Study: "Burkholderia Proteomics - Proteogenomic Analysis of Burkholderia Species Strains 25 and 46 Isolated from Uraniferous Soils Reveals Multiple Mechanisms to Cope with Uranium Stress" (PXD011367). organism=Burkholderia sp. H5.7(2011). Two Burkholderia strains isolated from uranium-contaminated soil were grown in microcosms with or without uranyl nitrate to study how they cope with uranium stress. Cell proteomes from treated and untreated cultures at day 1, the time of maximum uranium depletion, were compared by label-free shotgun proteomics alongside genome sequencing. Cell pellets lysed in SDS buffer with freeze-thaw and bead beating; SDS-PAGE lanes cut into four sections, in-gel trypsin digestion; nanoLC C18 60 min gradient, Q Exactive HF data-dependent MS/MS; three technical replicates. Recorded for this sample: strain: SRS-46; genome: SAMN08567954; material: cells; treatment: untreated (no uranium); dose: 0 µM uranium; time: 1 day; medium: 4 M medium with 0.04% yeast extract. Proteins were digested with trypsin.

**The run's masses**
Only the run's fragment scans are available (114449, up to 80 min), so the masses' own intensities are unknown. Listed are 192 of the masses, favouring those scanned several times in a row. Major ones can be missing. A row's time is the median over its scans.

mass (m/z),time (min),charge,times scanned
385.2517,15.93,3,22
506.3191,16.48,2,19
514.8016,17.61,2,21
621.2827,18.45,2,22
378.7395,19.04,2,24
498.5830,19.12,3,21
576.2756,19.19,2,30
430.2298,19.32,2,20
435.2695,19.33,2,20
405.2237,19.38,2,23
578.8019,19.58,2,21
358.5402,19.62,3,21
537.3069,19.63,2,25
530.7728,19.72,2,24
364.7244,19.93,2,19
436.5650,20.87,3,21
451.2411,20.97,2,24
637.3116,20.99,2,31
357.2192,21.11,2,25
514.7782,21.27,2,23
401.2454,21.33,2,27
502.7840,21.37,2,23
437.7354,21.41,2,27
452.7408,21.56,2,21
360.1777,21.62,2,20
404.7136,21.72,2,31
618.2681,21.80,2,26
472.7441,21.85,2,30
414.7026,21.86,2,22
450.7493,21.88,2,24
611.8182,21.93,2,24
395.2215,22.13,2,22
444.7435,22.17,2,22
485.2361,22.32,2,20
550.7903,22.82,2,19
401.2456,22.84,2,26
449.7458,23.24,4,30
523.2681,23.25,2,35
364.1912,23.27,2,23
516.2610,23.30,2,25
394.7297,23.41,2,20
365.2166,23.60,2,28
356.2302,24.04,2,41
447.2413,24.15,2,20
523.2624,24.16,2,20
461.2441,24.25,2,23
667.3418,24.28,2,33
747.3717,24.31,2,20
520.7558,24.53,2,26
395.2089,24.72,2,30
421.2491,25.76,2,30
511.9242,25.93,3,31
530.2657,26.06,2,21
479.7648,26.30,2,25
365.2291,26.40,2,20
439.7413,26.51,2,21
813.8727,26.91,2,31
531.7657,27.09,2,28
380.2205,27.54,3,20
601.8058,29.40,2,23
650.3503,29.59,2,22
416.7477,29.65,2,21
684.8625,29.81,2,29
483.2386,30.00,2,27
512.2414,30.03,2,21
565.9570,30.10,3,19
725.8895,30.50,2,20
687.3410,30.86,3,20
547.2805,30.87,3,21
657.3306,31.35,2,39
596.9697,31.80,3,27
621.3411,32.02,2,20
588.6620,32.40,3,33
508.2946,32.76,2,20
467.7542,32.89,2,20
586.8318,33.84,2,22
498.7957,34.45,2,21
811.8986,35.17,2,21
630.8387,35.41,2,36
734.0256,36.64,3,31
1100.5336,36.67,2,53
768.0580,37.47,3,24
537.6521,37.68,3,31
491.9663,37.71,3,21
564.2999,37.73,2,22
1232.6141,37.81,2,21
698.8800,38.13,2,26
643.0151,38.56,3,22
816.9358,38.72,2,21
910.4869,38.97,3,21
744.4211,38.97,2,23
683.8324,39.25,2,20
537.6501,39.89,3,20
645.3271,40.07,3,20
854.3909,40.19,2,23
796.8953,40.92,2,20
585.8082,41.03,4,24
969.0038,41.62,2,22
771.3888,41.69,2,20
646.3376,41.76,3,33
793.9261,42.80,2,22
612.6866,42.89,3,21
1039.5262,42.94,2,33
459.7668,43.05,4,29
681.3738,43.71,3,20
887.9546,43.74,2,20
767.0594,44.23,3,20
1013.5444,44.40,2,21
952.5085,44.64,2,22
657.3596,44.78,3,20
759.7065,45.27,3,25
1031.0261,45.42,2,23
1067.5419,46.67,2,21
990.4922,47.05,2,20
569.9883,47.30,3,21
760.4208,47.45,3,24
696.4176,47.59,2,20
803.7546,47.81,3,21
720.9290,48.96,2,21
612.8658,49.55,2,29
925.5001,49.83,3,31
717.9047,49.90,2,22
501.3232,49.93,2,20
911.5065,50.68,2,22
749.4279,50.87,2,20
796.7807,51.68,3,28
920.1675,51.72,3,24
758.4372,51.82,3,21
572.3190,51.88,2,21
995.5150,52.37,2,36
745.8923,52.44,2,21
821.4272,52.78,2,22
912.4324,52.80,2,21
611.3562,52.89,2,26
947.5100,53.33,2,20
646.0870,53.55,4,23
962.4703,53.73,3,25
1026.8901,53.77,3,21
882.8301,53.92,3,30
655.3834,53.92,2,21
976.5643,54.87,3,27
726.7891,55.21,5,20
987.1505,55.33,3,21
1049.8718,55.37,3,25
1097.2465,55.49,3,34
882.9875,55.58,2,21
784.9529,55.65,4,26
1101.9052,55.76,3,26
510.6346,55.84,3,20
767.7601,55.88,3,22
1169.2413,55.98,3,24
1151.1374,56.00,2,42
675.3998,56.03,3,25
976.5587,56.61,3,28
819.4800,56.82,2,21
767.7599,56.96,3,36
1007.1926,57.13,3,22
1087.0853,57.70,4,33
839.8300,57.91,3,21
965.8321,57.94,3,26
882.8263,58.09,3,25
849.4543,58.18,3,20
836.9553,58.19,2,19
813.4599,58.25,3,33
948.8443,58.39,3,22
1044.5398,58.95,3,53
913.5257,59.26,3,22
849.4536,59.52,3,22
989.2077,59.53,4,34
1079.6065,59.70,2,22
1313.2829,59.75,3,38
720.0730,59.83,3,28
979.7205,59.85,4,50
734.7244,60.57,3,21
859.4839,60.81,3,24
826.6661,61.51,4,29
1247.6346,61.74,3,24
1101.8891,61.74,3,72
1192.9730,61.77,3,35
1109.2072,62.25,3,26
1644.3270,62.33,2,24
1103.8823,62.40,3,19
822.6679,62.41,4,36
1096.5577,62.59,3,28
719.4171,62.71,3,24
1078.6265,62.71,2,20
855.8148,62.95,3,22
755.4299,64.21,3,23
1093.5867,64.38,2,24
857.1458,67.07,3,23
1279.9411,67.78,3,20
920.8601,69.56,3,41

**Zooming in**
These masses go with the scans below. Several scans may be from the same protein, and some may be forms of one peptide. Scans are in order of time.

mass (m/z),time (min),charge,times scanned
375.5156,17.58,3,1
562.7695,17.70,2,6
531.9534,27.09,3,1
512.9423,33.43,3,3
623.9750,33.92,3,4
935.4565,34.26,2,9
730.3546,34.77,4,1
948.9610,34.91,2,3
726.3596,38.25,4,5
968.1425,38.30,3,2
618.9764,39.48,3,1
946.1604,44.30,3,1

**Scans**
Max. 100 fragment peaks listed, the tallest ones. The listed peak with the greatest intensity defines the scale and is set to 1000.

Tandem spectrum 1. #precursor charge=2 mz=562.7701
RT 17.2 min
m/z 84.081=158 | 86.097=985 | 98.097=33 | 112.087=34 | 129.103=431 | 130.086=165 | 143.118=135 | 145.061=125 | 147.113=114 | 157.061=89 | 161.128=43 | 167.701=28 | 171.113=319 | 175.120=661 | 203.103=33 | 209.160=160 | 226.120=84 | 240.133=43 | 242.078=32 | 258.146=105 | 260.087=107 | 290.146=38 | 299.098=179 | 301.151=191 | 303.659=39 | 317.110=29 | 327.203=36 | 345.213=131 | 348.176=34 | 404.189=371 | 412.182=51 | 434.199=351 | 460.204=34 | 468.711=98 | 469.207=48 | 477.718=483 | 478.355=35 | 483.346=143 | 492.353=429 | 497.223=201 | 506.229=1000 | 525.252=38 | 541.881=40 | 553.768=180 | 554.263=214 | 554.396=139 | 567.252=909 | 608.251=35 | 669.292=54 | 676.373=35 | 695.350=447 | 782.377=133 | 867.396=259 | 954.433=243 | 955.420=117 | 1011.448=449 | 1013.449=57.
Peak identities: 175.120 y1, 290.146 y2, 404.189 y3, 567.252 y4, 695.350 y5, 348.176 y5++, 867.396 y6, 434.199 y6++, 954.433 y7, 477.718 y7++, 1011.448 y8, 506.229 y8++, 171.113 b2, 258.146 b3, 468.711 y7-H2O++, 469.207 y7-NH3++, 497.223 y8-H2O++, 240.133 b3-H2O, 412.182 b4-H2O, 143.118 a2, 553.768 precursor-H2O++, 554.263 precursor-NH3++, 145.061 int. GS, 242.078 int. SD[Carbamidomethyl]-H2O, 260.087 int. SD[Carbamidomethyl], 299.098 int. GSD[Carbamidomethyl]-H2O, 301.151 int. D[Carbamidomethyl]K, 317.110 int. GSD[Carbamidomethyl], 84.081 imm. K-NH3, 86.097 imm. L/I, 112.087 imm. R-NH3
Candidate sequences: {"IGSD[Carbamidomethyl]KYNDR": 0.75}
From: OmpA-like domain-containing protein (WK53_21615, A0AAW3NJX5, Burkholderia ubonensis), if the peptide is right

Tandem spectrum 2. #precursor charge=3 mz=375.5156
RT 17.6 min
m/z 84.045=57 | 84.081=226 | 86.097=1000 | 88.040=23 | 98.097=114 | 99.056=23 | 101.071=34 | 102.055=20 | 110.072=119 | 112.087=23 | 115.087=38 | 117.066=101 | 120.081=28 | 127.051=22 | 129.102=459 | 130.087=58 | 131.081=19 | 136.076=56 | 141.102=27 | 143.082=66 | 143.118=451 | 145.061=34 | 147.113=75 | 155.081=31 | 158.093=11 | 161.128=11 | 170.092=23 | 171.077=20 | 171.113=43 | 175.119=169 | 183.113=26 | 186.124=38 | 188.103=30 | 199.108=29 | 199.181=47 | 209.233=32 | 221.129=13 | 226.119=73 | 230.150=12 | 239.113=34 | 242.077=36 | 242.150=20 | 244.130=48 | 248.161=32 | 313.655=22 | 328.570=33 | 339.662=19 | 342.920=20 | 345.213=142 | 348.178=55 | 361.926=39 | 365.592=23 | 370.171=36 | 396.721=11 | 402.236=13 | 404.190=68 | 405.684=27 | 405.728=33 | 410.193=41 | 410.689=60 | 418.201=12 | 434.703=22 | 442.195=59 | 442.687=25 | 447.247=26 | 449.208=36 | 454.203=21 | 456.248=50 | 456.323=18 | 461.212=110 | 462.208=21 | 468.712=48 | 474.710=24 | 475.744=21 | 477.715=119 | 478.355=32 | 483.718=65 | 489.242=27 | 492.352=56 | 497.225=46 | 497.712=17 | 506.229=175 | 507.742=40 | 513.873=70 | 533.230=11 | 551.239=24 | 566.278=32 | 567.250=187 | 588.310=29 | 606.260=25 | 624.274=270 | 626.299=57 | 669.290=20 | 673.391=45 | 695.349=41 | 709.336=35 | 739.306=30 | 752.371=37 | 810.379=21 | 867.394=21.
Peak identities: nothing assigned
Candidate sequences: no confident match

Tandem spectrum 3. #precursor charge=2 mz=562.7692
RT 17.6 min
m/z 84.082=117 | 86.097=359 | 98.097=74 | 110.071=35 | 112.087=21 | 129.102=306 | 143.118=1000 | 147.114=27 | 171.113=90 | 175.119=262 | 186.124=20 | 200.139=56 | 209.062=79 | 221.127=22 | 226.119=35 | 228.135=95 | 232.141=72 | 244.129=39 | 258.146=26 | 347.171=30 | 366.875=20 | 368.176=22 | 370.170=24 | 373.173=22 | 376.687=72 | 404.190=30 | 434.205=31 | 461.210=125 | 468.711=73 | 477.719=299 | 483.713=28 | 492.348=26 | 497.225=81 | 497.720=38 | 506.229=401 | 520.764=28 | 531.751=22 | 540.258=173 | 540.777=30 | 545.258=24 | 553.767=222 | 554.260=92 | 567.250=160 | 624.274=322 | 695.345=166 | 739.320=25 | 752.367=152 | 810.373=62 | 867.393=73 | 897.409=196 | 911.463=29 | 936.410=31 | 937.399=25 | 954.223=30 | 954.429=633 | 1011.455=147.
Peak identities: 175.119 y1, 347.171 y2, 461.210 y3, 624.274 y4, 752.367 y5, 376.687 y5++, 867.393 y6, 434.205 y6++, 954.429 y7, 477.719 y7++, 1011.455 y8, 506.229 y8++, 171.113 b2, 258.146 b3, 373.173 b4, 368.176 y5-NH3++, 936.410 y7-H2O, 937.399 y7-NH3, 468.711 y7-H2O++, 497.225 y8-H2O++, 497.720 y8-NH3++, 143.118 a2, 553.767 precursor-H2O++, 554.260 precursor-NH3++, 244.129 int. DK, 84.082 imm. K-NH3, 86.097 imm. L/I, 112.087 imm. R-NH3
Candidate sequences: {"IGSDKYND[Carbamidomethyl]R": 0.70}
From: OmpA-like domain-containing protein (WK53_21615, A0AAW3NJX5, Burkholderia ubonensis), if the peptide is right

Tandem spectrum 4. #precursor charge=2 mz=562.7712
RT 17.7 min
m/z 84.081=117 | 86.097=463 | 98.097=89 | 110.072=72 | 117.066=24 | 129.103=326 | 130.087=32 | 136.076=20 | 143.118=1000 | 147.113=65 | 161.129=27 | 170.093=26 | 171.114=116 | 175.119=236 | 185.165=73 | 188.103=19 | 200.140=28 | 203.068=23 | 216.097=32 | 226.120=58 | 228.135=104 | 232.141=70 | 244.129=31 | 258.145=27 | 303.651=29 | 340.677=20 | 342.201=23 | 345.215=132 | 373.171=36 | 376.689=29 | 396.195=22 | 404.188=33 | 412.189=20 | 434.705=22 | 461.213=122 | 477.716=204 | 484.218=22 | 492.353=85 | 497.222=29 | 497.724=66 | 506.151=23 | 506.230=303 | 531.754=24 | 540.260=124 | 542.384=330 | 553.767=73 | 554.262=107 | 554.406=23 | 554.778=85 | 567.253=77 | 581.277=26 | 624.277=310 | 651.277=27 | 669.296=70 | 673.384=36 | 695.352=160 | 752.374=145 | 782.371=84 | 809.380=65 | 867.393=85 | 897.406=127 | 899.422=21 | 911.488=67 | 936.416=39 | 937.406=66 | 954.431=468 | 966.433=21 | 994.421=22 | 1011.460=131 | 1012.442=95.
Peak identities: 175.119 y1, 461.213 y3, 624.277 y4, 752.374 y5, 376.689 y5++, 867.393 y6, 954.431 y7, 477.716 y7++, 1011.460 y8, 506.230 y8++, 171.114 b2, 258.145 b3, 373.171 b4, 936.416 y7-H2O, 937.406 y7-NH3, 994.421 y8-NH3, 497.222 y8-H2O++, 497.724 y8-NH3++, 143.118 a2, 553.767 precursor-H2O++, 554.262 precursor-NH3++, 203.068 int. SD, 244.129 int. DK, 84.081 imm. K-NH3, 86.097 imm. L/I, 136.076 imm. Y
Candidate sequences: {"IGSDKYND[Carbamidomethyl]R": 0.65}
From: OmpA-like domain-containing protein (WK53_21615, A0AAW3NJX5, Burkholderia ubonensis), if the peptide is right

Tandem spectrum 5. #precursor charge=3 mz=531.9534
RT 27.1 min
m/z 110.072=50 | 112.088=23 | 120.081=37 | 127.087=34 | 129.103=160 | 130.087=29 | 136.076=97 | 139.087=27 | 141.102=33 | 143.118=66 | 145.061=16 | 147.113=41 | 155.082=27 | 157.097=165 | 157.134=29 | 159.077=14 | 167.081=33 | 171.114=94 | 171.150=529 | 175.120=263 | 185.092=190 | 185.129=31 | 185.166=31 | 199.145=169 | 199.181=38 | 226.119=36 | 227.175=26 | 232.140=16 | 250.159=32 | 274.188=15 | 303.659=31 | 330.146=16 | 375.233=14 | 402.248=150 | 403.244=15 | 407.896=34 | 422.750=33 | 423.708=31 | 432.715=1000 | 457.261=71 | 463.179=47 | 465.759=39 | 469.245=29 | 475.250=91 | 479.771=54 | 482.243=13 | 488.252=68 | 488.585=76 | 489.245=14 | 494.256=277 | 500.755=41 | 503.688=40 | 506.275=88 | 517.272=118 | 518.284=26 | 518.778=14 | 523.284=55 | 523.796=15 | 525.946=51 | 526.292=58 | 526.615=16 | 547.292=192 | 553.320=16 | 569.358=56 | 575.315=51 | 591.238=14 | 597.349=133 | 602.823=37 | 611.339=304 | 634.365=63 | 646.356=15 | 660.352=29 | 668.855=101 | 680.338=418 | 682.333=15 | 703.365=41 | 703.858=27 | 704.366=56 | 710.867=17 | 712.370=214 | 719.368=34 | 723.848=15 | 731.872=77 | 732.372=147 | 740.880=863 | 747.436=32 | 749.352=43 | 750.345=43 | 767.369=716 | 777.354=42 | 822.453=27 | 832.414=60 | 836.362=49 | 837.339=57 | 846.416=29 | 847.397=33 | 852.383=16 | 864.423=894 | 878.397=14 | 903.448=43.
Peak identities: 175.120 y1, 375.233 y3, 465.759 y7++, 547.292 y8++, 611.339 y9++, 668.855 y10++, 712.370 y11++, 475.250 y11+++, 740.880 y12++, 494.256 y12+++, 171.114 b2, 602.823 y9-NH3++, 703.365 y11-H2O++, 703.858 y11-NH3++, 731.872 y12-H2O++, 732.372 y12-NH3++, 143.118 a2, 525.946 precursor-H2O+++, 112.088 imm. R-NH3, 136.076 imm. Y
Candidate sequences: {"IGSDKYND[Carbamidomethyl]RLSLR": 0.70}
From: OmpA-like domain-containing protein (WK53_21615, A0AAW3NJX5, Burkholderia ubonensis), if the peptide is right

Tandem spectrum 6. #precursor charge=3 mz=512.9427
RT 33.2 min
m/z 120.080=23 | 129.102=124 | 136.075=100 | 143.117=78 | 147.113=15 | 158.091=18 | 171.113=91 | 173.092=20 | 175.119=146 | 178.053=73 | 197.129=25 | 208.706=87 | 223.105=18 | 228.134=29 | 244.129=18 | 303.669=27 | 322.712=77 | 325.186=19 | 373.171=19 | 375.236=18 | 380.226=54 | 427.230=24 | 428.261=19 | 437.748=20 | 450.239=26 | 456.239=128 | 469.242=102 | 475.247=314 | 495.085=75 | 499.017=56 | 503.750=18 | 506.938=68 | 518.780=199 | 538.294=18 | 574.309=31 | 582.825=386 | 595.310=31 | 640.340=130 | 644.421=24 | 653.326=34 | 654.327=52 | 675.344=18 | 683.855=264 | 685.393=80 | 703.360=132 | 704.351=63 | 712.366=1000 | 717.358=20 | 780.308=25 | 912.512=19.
Peak identities: 175.119 y1, 375.236 y3, 644.421 y5, 322.712 y5++, 380.226 y6++, 518.780 y8++, 582.825 y9++, 640.340 y10++, 427.230 y10+++, 683.855 y11++, 456.239 y11+++, 712.366 y12++, 475.247 y12+++, 171.113 b2, 373.171 b4, 158.091 y1-NH3, 574.309 y9-NH3++, 675.344 y11-NH3++, 703.360 y12-H2O++, 143.117 a2, 506.938 precursor-H2O+++, 244.129 int. DK, 136.075 imm. Y
Candidate sequences: {"IGSDKYNDRLSLR": 0.99}
From: OmpA-like domain-containing protein (WK53_21615, A0AAW3NJX5, Burkholderia ubonensis)

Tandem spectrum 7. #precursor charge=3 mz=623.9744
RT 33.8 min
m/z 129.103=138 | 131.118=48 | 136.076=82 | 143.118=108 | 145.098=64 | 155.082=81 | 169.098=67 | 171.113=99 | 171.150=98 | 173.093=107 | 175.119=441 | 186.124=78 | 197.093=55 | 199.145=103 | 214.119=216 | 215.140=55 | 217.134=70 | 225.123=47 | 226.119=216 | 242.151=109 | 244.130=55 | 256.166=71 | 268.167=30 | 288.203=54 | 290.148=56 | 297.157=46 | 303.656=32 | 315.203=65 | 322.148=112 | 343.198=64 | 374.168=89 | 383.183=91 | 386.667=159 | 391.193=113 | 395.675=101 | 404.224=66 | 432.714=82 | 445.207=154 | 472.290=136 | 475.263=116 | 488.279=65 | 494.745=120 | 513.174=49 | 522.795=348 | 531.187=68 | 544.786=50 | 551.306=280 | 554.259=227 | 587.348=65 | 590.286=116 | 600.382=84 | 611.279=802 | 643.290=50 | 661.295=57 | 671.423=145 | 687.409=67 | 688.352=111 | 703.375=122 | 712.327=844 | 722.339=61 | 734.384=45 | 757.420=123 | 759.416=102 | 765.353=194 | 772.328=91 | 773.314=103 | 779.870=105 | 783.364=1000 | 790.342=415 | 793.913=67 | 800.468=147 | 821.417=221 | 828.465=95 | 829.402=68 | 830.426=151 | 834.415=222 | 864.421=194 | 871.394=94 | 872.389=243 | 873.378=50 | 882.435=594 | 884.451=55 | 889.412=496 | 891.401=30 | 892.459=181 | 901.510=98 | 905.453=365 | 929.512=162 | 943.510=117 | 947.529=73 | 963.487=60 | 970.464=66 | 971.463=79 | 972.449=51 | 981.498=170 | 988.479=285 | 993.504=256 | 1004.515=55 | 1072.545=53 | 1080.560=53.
Peak identities: 175.119 y1, 290.148 y2, 391.193 y3, 554.259 y4, 611.279 y5, 712.327 y6, 783.364 y7, 882.435 y8, 981.498 y9, 1080.560 y10, 242.151 b2, 661.295 b6, 790.342 b7, 889.412 b8, 988.479 b9, 374.168 y3-NH3, 765.353 y7-H2O, 383.183 y7-H2O++, 864.421 y8-H2O, 432.714 y8-H2O++, 963.487 y9-H2O, 225.123 b2-NH3, 643.290 b6-H2O, 772.328 b7-H2O, 773.314 b7-NH3, 871.394 b8-H2O, 872.389 b8-NH3, 970.464 b9-H2O, 143.118 int. VA-CO, 145.098 int. AT-CO, 155.082 int. AT-H2O, 171.113 int. VA, 171.150 int. VV-CO, 173.093 int. AT, 199.145 int. VV, 136.076 imm. Y, 971.463 b9-H2O isotope
Candidate sequences: {"IQGM[Oxidation]NTEVVVATGYTDR": 0.99}
From: OmpA-like domain-containing protein (WK53_21615, A0AAW3NJX5, Burkholderia ubonensis)
Probable second peptide in the scan: VNVDENQELAAHFQTR/3 at m/z 624.31, with 214.119 b2, 404.224 y3, 688.352 y5, 830.426 y7, 943.510 y8

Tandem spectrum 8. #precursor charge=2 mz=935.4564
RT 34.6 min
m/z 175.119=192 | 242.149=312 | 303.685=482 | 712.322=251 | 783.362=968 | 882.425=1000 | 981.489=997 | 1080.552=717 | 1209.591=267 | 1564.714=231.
The same neutral mass as scan 7, at another charge. Recurring here: scan 7's b2, y1, y6, y7, y8, y9 and y10.
Peak identities: 175.119 y1, 712.322 y6, 783.362 y7, 882.425 y8, 981.489 y9, 1080.552 y10, 1209.591 y11, 242.149 b2
Candidate sequences: {"IQGM[Oxidation]NTEVVVATGYTDR": 0.99}
From: OmpA-like domain-containing protein (WK53_21615, A0AAW3NJX5, Burkholderia ubonensis)

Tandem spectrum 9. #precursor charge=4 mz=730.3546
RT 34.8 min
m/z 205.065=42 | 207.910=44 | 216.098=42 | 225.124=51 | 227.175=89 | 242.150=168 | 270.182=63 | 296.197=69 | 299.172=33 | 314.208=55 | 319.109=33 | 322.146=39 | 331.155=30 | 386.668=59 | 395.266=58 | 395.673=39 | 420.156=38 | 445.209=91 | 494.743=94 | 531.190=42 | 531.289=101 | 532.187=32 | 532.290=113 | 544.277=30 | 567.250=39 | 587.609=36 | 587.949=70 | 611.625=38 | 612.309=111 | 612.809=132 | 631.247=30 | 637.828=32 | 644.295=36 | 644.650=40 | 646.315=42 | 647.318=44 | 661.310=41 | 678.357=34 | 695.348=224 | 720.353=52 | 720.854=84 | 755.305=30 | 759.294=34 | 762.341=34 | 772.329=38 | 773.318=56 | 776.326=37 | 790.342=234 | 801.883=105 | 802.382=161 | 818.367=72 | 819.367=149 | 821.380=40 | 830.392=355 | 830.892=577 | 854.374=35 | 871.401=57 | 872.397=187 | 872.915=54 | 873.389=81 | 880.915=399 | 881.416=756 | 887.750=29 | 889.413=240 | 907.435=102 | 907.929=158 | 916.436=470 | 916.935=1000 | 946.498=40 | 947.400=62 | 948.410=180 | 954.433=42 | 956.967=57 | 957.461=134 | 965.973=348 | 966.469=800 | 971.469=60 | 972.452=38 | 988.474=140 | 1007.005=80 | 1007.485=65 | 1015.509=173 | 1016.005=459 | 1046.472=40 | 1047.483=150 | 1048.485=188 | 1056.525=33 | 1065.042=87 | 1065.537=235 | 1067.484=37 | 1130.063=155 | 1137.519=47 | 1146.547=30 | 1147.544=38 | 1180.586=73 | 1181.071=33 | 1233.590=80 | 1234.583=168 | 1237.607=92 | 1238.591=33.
Compared with scan 7, this peptide measures about 1048.49 Da heavier. The peaks in common include scan 7's b2, b6, b7, b8 and b9.
Peak identities: 567.250 y4, 695.348 y5, 954.433 y8, 612.309 y10++, 720.353 y12++, 801.883 y13++, 830.392 y14++, 880.915 y15++, 587.609 y15+++, 916.436 y16++, 965.973 y17++, 1015.509 y18++, 1065.042 y19++, 242.150 b2, 299.172 b3, 661.310 b6, 790.342 b7, 889.413 b8, 988.474 b9, 821.380 y14-H2O++, 907.435 y16-H2O++, 907.929 y16-NH3++, 956.967 y17-H2O++, 957.461 y17-NH3++, 1007.005 y18-NH3++, 1056.525 y19-NH3++, 225.124 b2-NH3, 772.329 b7-H2O, 773.318 b7-NH3, 871.401 b8-H2O, 872.397 b8-NH3, 971.469 b9-NH3, 270.182 int. VVA, 319.109 int. GM[Oxidation]N, 420.156 int. GM[Oxidation]NT, 587.949 y15+++ isotope, 612.809 y10++ isotope, 720.854 y12++ isotope, 802.382 y13++ isotope, 830.892 y14++ isotope, 881.416 y15++ isotope, 916.935 y16++ isotope
Candidate sequences: {"IQGM[Oxidation]NTEVVVATGYTDRIGSDKYNDR": 0.99}
From: OmpA-like domain-containing protein (WK53_21615, A0AAW3NJX5, Burkholderia ubonensis)

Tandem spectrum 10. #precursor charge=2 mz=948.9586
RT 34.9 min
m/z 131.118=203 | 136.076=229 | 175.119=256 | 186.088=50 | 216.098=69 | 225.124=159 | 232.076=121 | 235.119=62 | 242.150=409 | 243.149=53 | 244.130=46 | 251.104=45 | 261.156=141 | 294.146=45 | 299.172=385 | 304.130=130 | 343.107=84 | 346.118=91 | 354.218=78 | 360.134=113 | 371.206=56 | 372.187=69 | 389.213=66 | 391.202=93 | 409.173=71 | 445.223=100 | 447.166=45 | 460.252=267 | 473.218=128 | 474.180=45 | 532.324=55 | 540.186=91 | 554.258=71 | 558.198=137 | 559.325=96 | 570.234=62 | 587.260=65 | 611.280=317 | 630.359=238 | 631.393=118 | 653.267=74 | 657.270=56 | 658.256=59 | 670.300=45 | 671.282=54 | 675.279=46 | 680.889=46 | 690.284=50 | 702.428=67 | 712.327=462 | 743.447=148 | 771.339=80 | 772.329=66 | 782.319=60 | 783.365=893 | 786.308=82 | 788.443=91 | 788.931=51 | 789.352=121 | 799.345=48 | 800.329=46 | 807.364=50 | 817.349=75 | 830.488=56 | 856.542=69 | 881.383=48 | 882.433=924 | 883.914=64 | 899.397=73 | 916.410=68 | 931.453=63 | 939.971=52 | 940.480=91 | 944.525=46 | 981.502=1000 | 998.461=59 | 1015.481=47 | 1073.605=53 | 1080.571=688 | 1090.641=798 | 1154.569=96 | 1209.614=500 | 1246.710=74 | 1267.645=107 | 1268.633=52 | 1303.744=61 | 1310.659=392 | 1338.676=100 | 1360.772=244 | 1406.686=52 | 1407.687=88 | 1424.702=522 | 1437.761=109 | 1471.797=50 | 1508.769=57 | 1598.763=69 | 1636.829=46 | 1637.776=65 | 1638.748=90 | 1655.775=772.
Peak identities: nothing assigned
Candidate sequences: no confident match

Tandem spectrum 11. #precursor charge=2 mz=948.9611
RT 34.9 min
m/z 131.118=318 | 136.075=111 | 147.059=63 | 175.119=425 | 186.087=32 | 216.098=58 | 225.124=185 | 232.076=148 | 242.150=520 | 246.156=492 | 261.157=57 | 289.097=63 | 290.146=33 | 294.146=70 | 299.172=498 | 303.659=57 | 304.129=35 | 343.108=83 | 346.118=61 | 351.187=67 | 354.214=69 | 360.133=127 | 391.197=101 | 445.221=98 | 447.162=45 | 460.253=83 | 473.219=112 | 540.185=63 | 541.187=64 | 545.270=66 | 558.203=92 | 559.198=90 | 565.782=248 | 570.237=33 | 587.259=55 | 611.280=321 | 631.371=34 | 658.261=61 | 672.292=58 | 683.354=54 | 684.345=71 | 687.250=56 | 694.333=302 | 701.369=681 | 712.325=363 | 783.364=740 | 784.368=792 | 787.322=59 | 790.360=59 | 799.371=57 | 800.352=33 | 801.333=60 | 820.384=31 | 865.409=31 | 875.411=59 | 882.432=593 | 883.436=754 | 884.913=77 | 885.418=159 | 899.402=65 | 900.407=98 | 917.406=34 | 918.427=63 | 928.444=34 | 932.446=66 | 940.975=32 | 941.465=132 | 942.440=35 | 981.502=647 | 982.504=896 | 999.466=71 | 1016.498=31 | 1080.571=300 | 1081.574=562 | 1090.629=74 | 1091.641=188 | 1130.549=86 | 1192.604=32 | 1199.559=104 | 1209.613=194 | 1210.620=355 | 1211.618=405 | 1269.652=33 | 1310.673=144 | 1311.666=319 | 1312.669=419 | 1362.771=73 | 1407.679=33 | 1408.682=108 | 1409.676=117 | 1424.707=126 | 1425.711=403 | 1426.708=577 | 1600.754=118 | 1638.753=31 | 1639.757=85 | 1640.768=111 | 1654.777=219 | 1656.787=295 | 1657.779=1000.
Peak identities: nothing assigned
Candidate sequences: no peptide assigned

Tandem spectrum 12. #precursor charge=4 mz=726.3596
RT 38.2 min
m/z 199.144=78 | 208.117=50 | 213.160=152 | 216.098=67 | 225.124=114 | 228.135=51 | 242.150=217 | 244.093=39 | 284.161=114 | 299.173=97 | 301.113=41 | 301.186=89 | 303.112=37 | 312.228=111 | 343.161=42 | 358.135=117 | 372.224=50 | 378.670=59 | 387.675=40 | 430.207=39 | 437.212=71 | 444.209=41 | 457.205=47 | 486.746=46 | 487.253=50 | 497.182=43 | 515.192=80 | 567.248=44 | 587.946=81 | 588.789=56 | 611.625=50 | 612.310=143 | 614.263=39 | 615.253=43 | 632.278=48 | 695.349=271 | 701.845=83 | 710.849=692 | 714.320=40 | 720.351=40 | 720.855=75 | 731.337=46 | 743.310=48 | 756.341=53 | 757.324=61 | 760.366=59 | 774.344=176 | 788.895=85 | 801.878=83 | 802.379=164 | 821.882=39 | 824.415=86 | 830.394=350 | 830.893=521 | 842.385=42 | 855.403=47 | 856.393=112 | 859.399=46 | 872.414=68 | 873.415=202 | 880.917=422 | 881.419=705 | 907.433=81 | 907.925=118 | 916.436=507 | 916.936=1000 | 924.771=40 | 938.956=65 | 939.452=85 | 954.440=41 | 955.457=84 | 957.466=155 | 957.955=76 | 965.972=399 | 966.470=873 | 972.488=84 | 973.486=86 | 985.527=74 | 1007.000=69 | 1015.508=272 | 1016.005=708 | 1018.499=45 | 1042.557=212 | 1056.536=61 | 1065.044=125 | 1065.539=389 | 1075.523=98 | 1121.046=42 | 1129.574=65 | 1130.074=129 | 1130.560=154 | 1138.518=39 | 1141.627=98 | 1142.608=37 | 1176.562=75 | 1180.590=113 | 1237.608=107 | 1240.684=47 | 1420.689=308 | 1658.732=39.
Against scan 9, the neutral mass is about 15.98 Da lighter. Recurring here: that scan's y12++, y13++, y14++, y15++, y16++, y17++, y18++ and y19++. Shifted by that mass: that scan's b7 to 774.344, b8 to 873.415, b9 to 972.488.
Peak identities: 567.248 y4, 695.349 y5, 954.440 y8, 612.310 y10++, 720.351 y12++, 801.878 y13++, 830.394 y14++, 880.917 y15++, 916.436 y16++, 965.972 y17++, 1015.508 y18++, 1065.044 y19++, 1129.574 y20++, 242.150 b2, 299.173 b3, 430.207 b4, 774.344 b7, 873.415 b8, 972.488 b9, 1142.608 b11, 821.882 y14-NH3++, 872.414 y15-NH3++, 907.433 y16-H2O++, 907.925 y16-NH3++, 957.466 y17-NH3++, 1007.000 y18-NH3++, 1056.536 y19-NH3++, 1121.046 y20-NH3++, 225.124 b2-NH3, 756.341 b7-H2O, 757.324 b7-NH3, 855.403 b8-H2O, 856.393 b8-NH3, 955.457 b9-NH3, 966.470 b18-NH3++, 303.112 int. GMN, 444.209 int. NTEV, 830.893 y14++ isotope, 881.419 y15++ isotope, 916.936 y16++ isotope, 973.486 b9 isotope, 1130.074 y20++ isotope
Candidate sequences: {"IQGMNTEVVVATGYTDRIGSDKYNDR": 0.99}
From: OmpA-like domain-containing protein (WK53_21615, A0AAW3NJX5, Burkholderia ubonensis)

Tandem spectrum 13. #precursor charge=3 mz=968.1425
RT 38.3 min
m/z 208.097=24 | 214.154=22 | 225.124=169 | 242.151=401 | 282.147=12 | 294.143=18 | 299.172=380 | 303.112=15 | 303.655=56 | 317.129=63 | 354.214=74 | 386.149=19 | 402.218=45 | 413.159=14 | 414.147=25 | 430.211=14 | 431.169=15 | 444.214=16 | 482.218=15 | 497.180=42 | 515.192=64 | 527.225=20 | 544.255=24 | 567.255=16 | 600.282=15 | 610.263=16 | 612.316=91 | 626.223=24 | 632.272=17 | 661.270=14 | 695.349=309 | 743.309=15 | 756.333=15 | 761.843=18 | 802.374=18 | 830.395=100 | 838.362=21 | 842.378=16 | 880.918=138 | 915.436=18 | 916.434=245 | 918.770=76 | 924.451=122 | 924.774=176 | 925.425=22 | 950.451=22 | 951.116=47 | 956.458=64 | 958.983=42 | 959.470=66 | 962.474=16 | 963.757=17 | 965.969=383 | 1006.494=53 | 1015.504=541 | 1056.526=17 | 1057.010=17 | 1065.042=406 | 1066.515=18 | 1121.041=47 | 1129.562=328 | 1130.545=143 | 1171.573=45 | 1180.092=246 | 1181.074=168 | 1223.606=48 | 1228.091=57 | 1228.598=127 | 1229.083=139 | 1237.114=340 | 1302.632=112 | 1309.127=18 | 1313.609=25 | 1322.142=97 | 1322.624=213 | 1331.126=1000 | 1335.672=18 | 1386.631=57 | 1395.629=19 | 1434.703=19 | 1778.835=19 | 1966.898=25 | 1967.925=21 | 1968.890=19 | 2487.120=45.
The same neutral mass as scan 12, at another charge and at about the same time. Shared peaks include scan 12's y10++, y14++, y15++, y16++, y17++, y18++, y19++ and y20++.
Peak identities: 567.255 y4, 695.349 y5, 1223.606 y10, 612.316 y10++, 830.395 y14++, 880.918 y15++, 916.434 y16++, 965.969 y17++, 1015.504 y18++, 1065.042 y19++, 1129.562 y20++, 1180.092 y21++, 1237.114 y22++, 1302.632 y23++, 1331.126 y24++, 242.151 b2, 299.172 b3, 430.211 b4, 544.255 b5, 1006.494 y18-H2O++, 1056.526 y19-NH3++, 1121.041 y20-NH3++, 1171.573 y21-NH3++, 1228.091 y22-H2O++, 1228.598 y22-NH3++, 1322.142 y24-H2O++, 1322.624 y24-NH3++, 1386.631 y25-NH3++, 225.124 b2-NH3, 282.147 b3-NH3, 527.225 b5-NH3, 756.333 b7-H2O, 214.154 a2, 402.218 a4, 962.474 precursor-NH3+++, 303.112 int. GMN, 317.129 int. QGM, 431.169 int. QGMN, 444.214 int. NTEV
Candidate sequences: {"IQGMNTEVVVATGYTDRIGSDKYNDR": 0.99}
From: OmpA-like domain-containing protein (WK53_21615, A0AAW3NJX5, Burkholderia ubonensis)

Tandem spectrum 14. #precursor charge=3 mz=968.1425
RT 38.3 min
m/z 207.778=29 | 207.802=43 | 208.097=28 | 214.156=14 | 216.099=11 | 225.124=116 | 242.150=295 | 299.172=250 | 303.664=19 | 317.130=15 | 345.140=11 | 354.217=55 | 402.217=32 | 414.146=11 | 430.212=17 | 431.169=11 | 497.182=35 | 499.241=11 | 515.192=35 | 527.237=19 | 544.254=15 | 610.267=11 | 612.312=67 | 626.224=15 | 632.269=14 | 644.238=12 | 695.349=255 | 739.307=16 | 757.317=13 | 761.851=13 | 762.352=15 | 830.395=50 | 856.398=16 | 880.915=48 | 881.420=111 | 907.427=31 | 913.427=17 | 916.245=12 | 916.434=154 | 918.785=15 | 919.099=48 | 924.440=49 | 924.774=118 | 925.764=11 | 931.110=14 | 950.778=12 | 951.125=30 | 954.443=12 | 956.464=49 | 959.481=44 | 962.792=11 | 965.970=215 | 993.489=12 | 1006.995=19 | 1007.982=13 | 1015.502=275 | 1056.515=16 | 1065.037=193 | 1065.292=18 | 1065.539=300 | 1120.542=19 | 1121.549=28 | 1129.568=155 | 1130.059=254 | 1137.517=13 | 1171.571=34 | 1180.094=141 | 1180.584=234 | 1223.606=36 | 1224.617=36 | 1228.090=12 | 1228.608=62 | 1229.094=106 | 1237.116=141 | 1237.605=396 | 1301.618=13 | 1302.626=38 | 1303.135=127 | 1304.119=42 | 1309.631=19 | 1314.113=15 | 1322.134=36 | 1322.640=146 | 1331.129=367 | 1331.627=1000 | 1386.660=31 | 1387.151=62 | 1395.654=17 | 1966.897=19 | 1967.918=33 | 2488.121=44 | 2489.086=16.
The same precursor as scan 13 and at about the same time. Shared peaks include that scan's y15++, y16++, y17++, y18++, y19++, y20++, y23++ and y24++.
Peak identities: 695.349 y5, 1223.606 y10, 612.312 y10++, 830.395 y14++, 880.915 y15++, 916.434 y16++, 965.970 y17++, 1015.502 y18++, 1065.037 y19++, 1129.568 y20++, 1302.626 y23++, 1331.129 y24++, 242.150 b2, 299.172 b3, 430.212 b4, 544.254 b5, 907.427 y16-H2O++, 1006.995 y18-NH3++, 1056.515 y19-NH3++, 1171.571 y21-NH3++, 1228.090 y22-H2O++, 1322.134 y24-H2O++, 1386.660 y25-NH3++, 225.124 b2-NH3, 757.317 b7-NH3, 214.156 a2, 402.217 a4, 216.099 int. NT, 317.130 int. QGM, 345.140 int. NTE, 431.169 int. QGMN, 1065.539 y19++ isotope, 1224.617 y10 isotope, 1331.627 y24++ isotope, 1387.151 y25-NH3++ isotope
Candidate sequences: {"IQGMNTEVVVATGYTDRIGSDKYNDR": 0.99}
From: OmpA-like domain-containing protein (WK53_21615, A0AAW3NJX5, Burkholderia ubonensis)

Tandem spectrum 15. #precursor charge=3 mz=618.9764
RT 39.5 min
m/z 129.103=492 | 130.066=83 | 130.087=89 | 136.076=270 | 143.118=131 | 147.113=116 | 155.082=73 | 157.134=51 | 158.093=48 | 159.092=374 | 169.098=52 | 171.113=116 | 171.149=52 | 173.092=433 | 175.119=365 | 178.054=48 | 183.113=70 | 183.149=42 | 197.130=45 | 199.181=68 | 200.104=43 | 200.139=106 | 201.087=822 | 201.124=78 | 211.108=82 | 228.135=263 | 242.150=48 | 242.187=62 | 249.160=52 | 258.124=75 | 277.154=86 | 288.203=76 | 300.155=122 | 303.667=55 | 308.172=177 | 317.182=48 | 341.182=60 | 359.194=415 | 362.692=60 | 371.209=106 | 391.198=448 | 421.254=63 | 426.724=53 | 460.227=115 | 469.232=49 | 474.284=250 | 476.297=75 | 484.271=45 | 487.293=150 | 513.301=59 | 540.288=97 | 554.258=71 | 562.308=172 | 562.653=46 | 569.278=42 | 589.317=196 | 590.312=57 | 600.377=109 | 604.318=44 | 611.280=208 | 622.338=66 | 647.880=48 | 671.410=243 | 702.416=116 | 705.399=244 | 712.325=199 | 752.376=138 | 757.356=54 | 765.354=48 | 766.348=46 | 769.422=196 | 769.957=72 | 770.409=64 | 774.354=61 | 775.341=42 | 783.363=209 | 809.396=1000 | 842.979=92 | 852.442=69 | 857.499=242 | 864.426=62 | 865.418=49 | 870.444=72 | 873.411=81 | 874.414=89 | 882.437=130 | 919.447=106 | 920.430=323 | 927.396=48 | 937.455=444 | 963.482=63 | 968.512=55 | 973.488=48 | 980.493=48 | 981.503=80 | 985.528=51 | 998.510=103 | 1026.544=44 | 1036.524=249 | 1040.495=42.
Peak identities: 175.119 y1, 391.198 y3, 554.258 y4, 611.280 y5, 712.325 y6, 783.363 y7, 882.437 y8, 981.503 y9, 242.150 b2, 774.354 b7, 873.411 b8, 158.093 y1-NH3, 765.354 y7-H2O, 766.348 y7-NH3, 864.426 y8-H2O, 865.418 y8-NH3, 963.482 y9-H2O, 136.076 imm. Y, 874.414 b8 isotope
Candidate sequences: {"IQGMNTEVVVATGYTDR selected as M+1": 0.50, "IEGMNTEVVVATGYTDR": 0.40}
From: OmpA-like domain-containing protein (WK53_21615, A0AAW3NJX5, Burkholderia ubonensis), if the peptide is right

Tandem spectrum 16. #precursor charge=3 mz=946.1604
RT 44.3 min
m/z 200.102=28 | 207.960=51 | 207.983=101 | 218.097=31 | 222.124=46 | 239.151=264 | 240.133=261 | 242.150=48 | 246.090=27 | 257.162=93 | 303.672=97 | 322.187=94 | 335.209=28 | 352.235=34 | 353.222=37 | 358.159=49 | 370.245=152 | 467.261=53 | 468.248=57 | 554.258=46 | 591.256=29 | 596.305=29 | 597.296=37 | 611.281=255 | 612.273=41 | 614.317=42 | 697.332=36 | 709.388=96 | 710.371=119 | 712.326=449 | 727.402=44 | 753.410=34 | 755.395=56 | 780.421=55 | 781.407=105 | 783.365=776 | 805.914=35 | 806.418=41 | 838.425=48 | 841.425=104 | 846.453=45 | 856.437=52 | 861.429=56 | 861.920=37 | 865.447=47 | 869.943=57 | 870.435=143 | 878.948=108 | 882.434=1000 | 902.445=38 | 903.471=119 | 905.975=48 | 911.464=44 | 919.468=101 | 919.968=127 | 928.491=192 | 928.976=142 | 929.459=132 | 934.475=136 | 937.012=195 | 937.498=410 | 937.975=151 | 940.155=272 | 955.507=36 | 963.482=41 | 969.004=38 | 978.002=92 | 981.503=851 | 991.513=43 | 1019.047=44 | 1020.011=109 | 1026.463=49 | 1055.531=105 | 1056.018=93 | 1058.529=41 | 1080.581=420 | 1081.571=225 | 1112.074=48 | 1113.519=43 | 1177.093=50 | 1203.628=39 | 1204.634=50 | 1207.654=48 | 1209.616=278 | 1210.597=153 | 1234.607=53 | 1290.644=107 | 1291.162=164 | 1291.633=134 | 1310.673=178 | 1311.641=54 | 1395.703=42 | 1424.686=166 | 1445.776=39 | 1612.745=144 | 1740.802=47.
Peak identities: nothing assigned
Candidate sequences: no confident match

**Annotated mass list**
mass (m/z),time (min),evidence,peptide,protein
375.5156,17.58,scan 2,unassigned,-
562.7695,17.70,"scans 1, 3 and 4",IGSD[Carbamidomethyl]KYNDR (uncertain),"OmpA-like domain-containing protein (A0AAW3NJX5), if the peptide is right"
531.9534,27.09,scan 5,IGSDKYND[Carbamidomethyl]RLSLR (uncertain),"OmpA-like domain-containing protein (A0AAW3NJX5), if the peptide is right"
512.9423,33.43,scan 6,IGSDKYNDRLSLR,OmpA-like domain-containing protein (A0AAW3NJX5)
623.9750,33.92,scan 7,IQGM[Oxidation]NTEVVVATGYTDR,OmpA-like domain-containing protein (A0AAW3NJX5)
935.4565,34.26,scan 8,IQGM[Oxidation]NTEVVVATGYTDR,OmpA-like domain-containing protein (A0AAW3NJX5)
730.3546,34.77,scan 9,IQGM[Oxidation]NTEVVVATGYTDRIGSDKYNDR,OmpA-like domain-containing protein (A0AAW3NJX5)
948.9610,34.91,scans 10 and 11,unassigned,-
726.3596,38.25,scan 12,IQGMNTEVVVATGYTDRIGSDKYNDR,OmpA-like domain-containing protein (A0AAW3NJX5)
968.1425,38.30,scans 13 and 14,IQGMNTEVVVATGYTDRIGSDKYNDR,OmpA-like domain-containing protein (A0AAW3NJX5)
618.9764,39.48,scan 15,IQGMNTEVVVATGYTDR selected as M+1 (uncertain),"OmpA-like domain-containing protein (A0AAW3NJX5), if the peptide is right"
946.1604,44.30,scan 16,unassigned,-

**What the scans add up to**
- Scans 6, 7, 8, 9, 12, 13 and 14: 3 peptides of OmpA-like domain-containing protein (WK53_21615, A0AAW3NJX5, Burkholderia ubonensis). These scans cover residues 124-153 of its 223 residues. Scans 1, 3, 4, 5 and 15 may belong here too.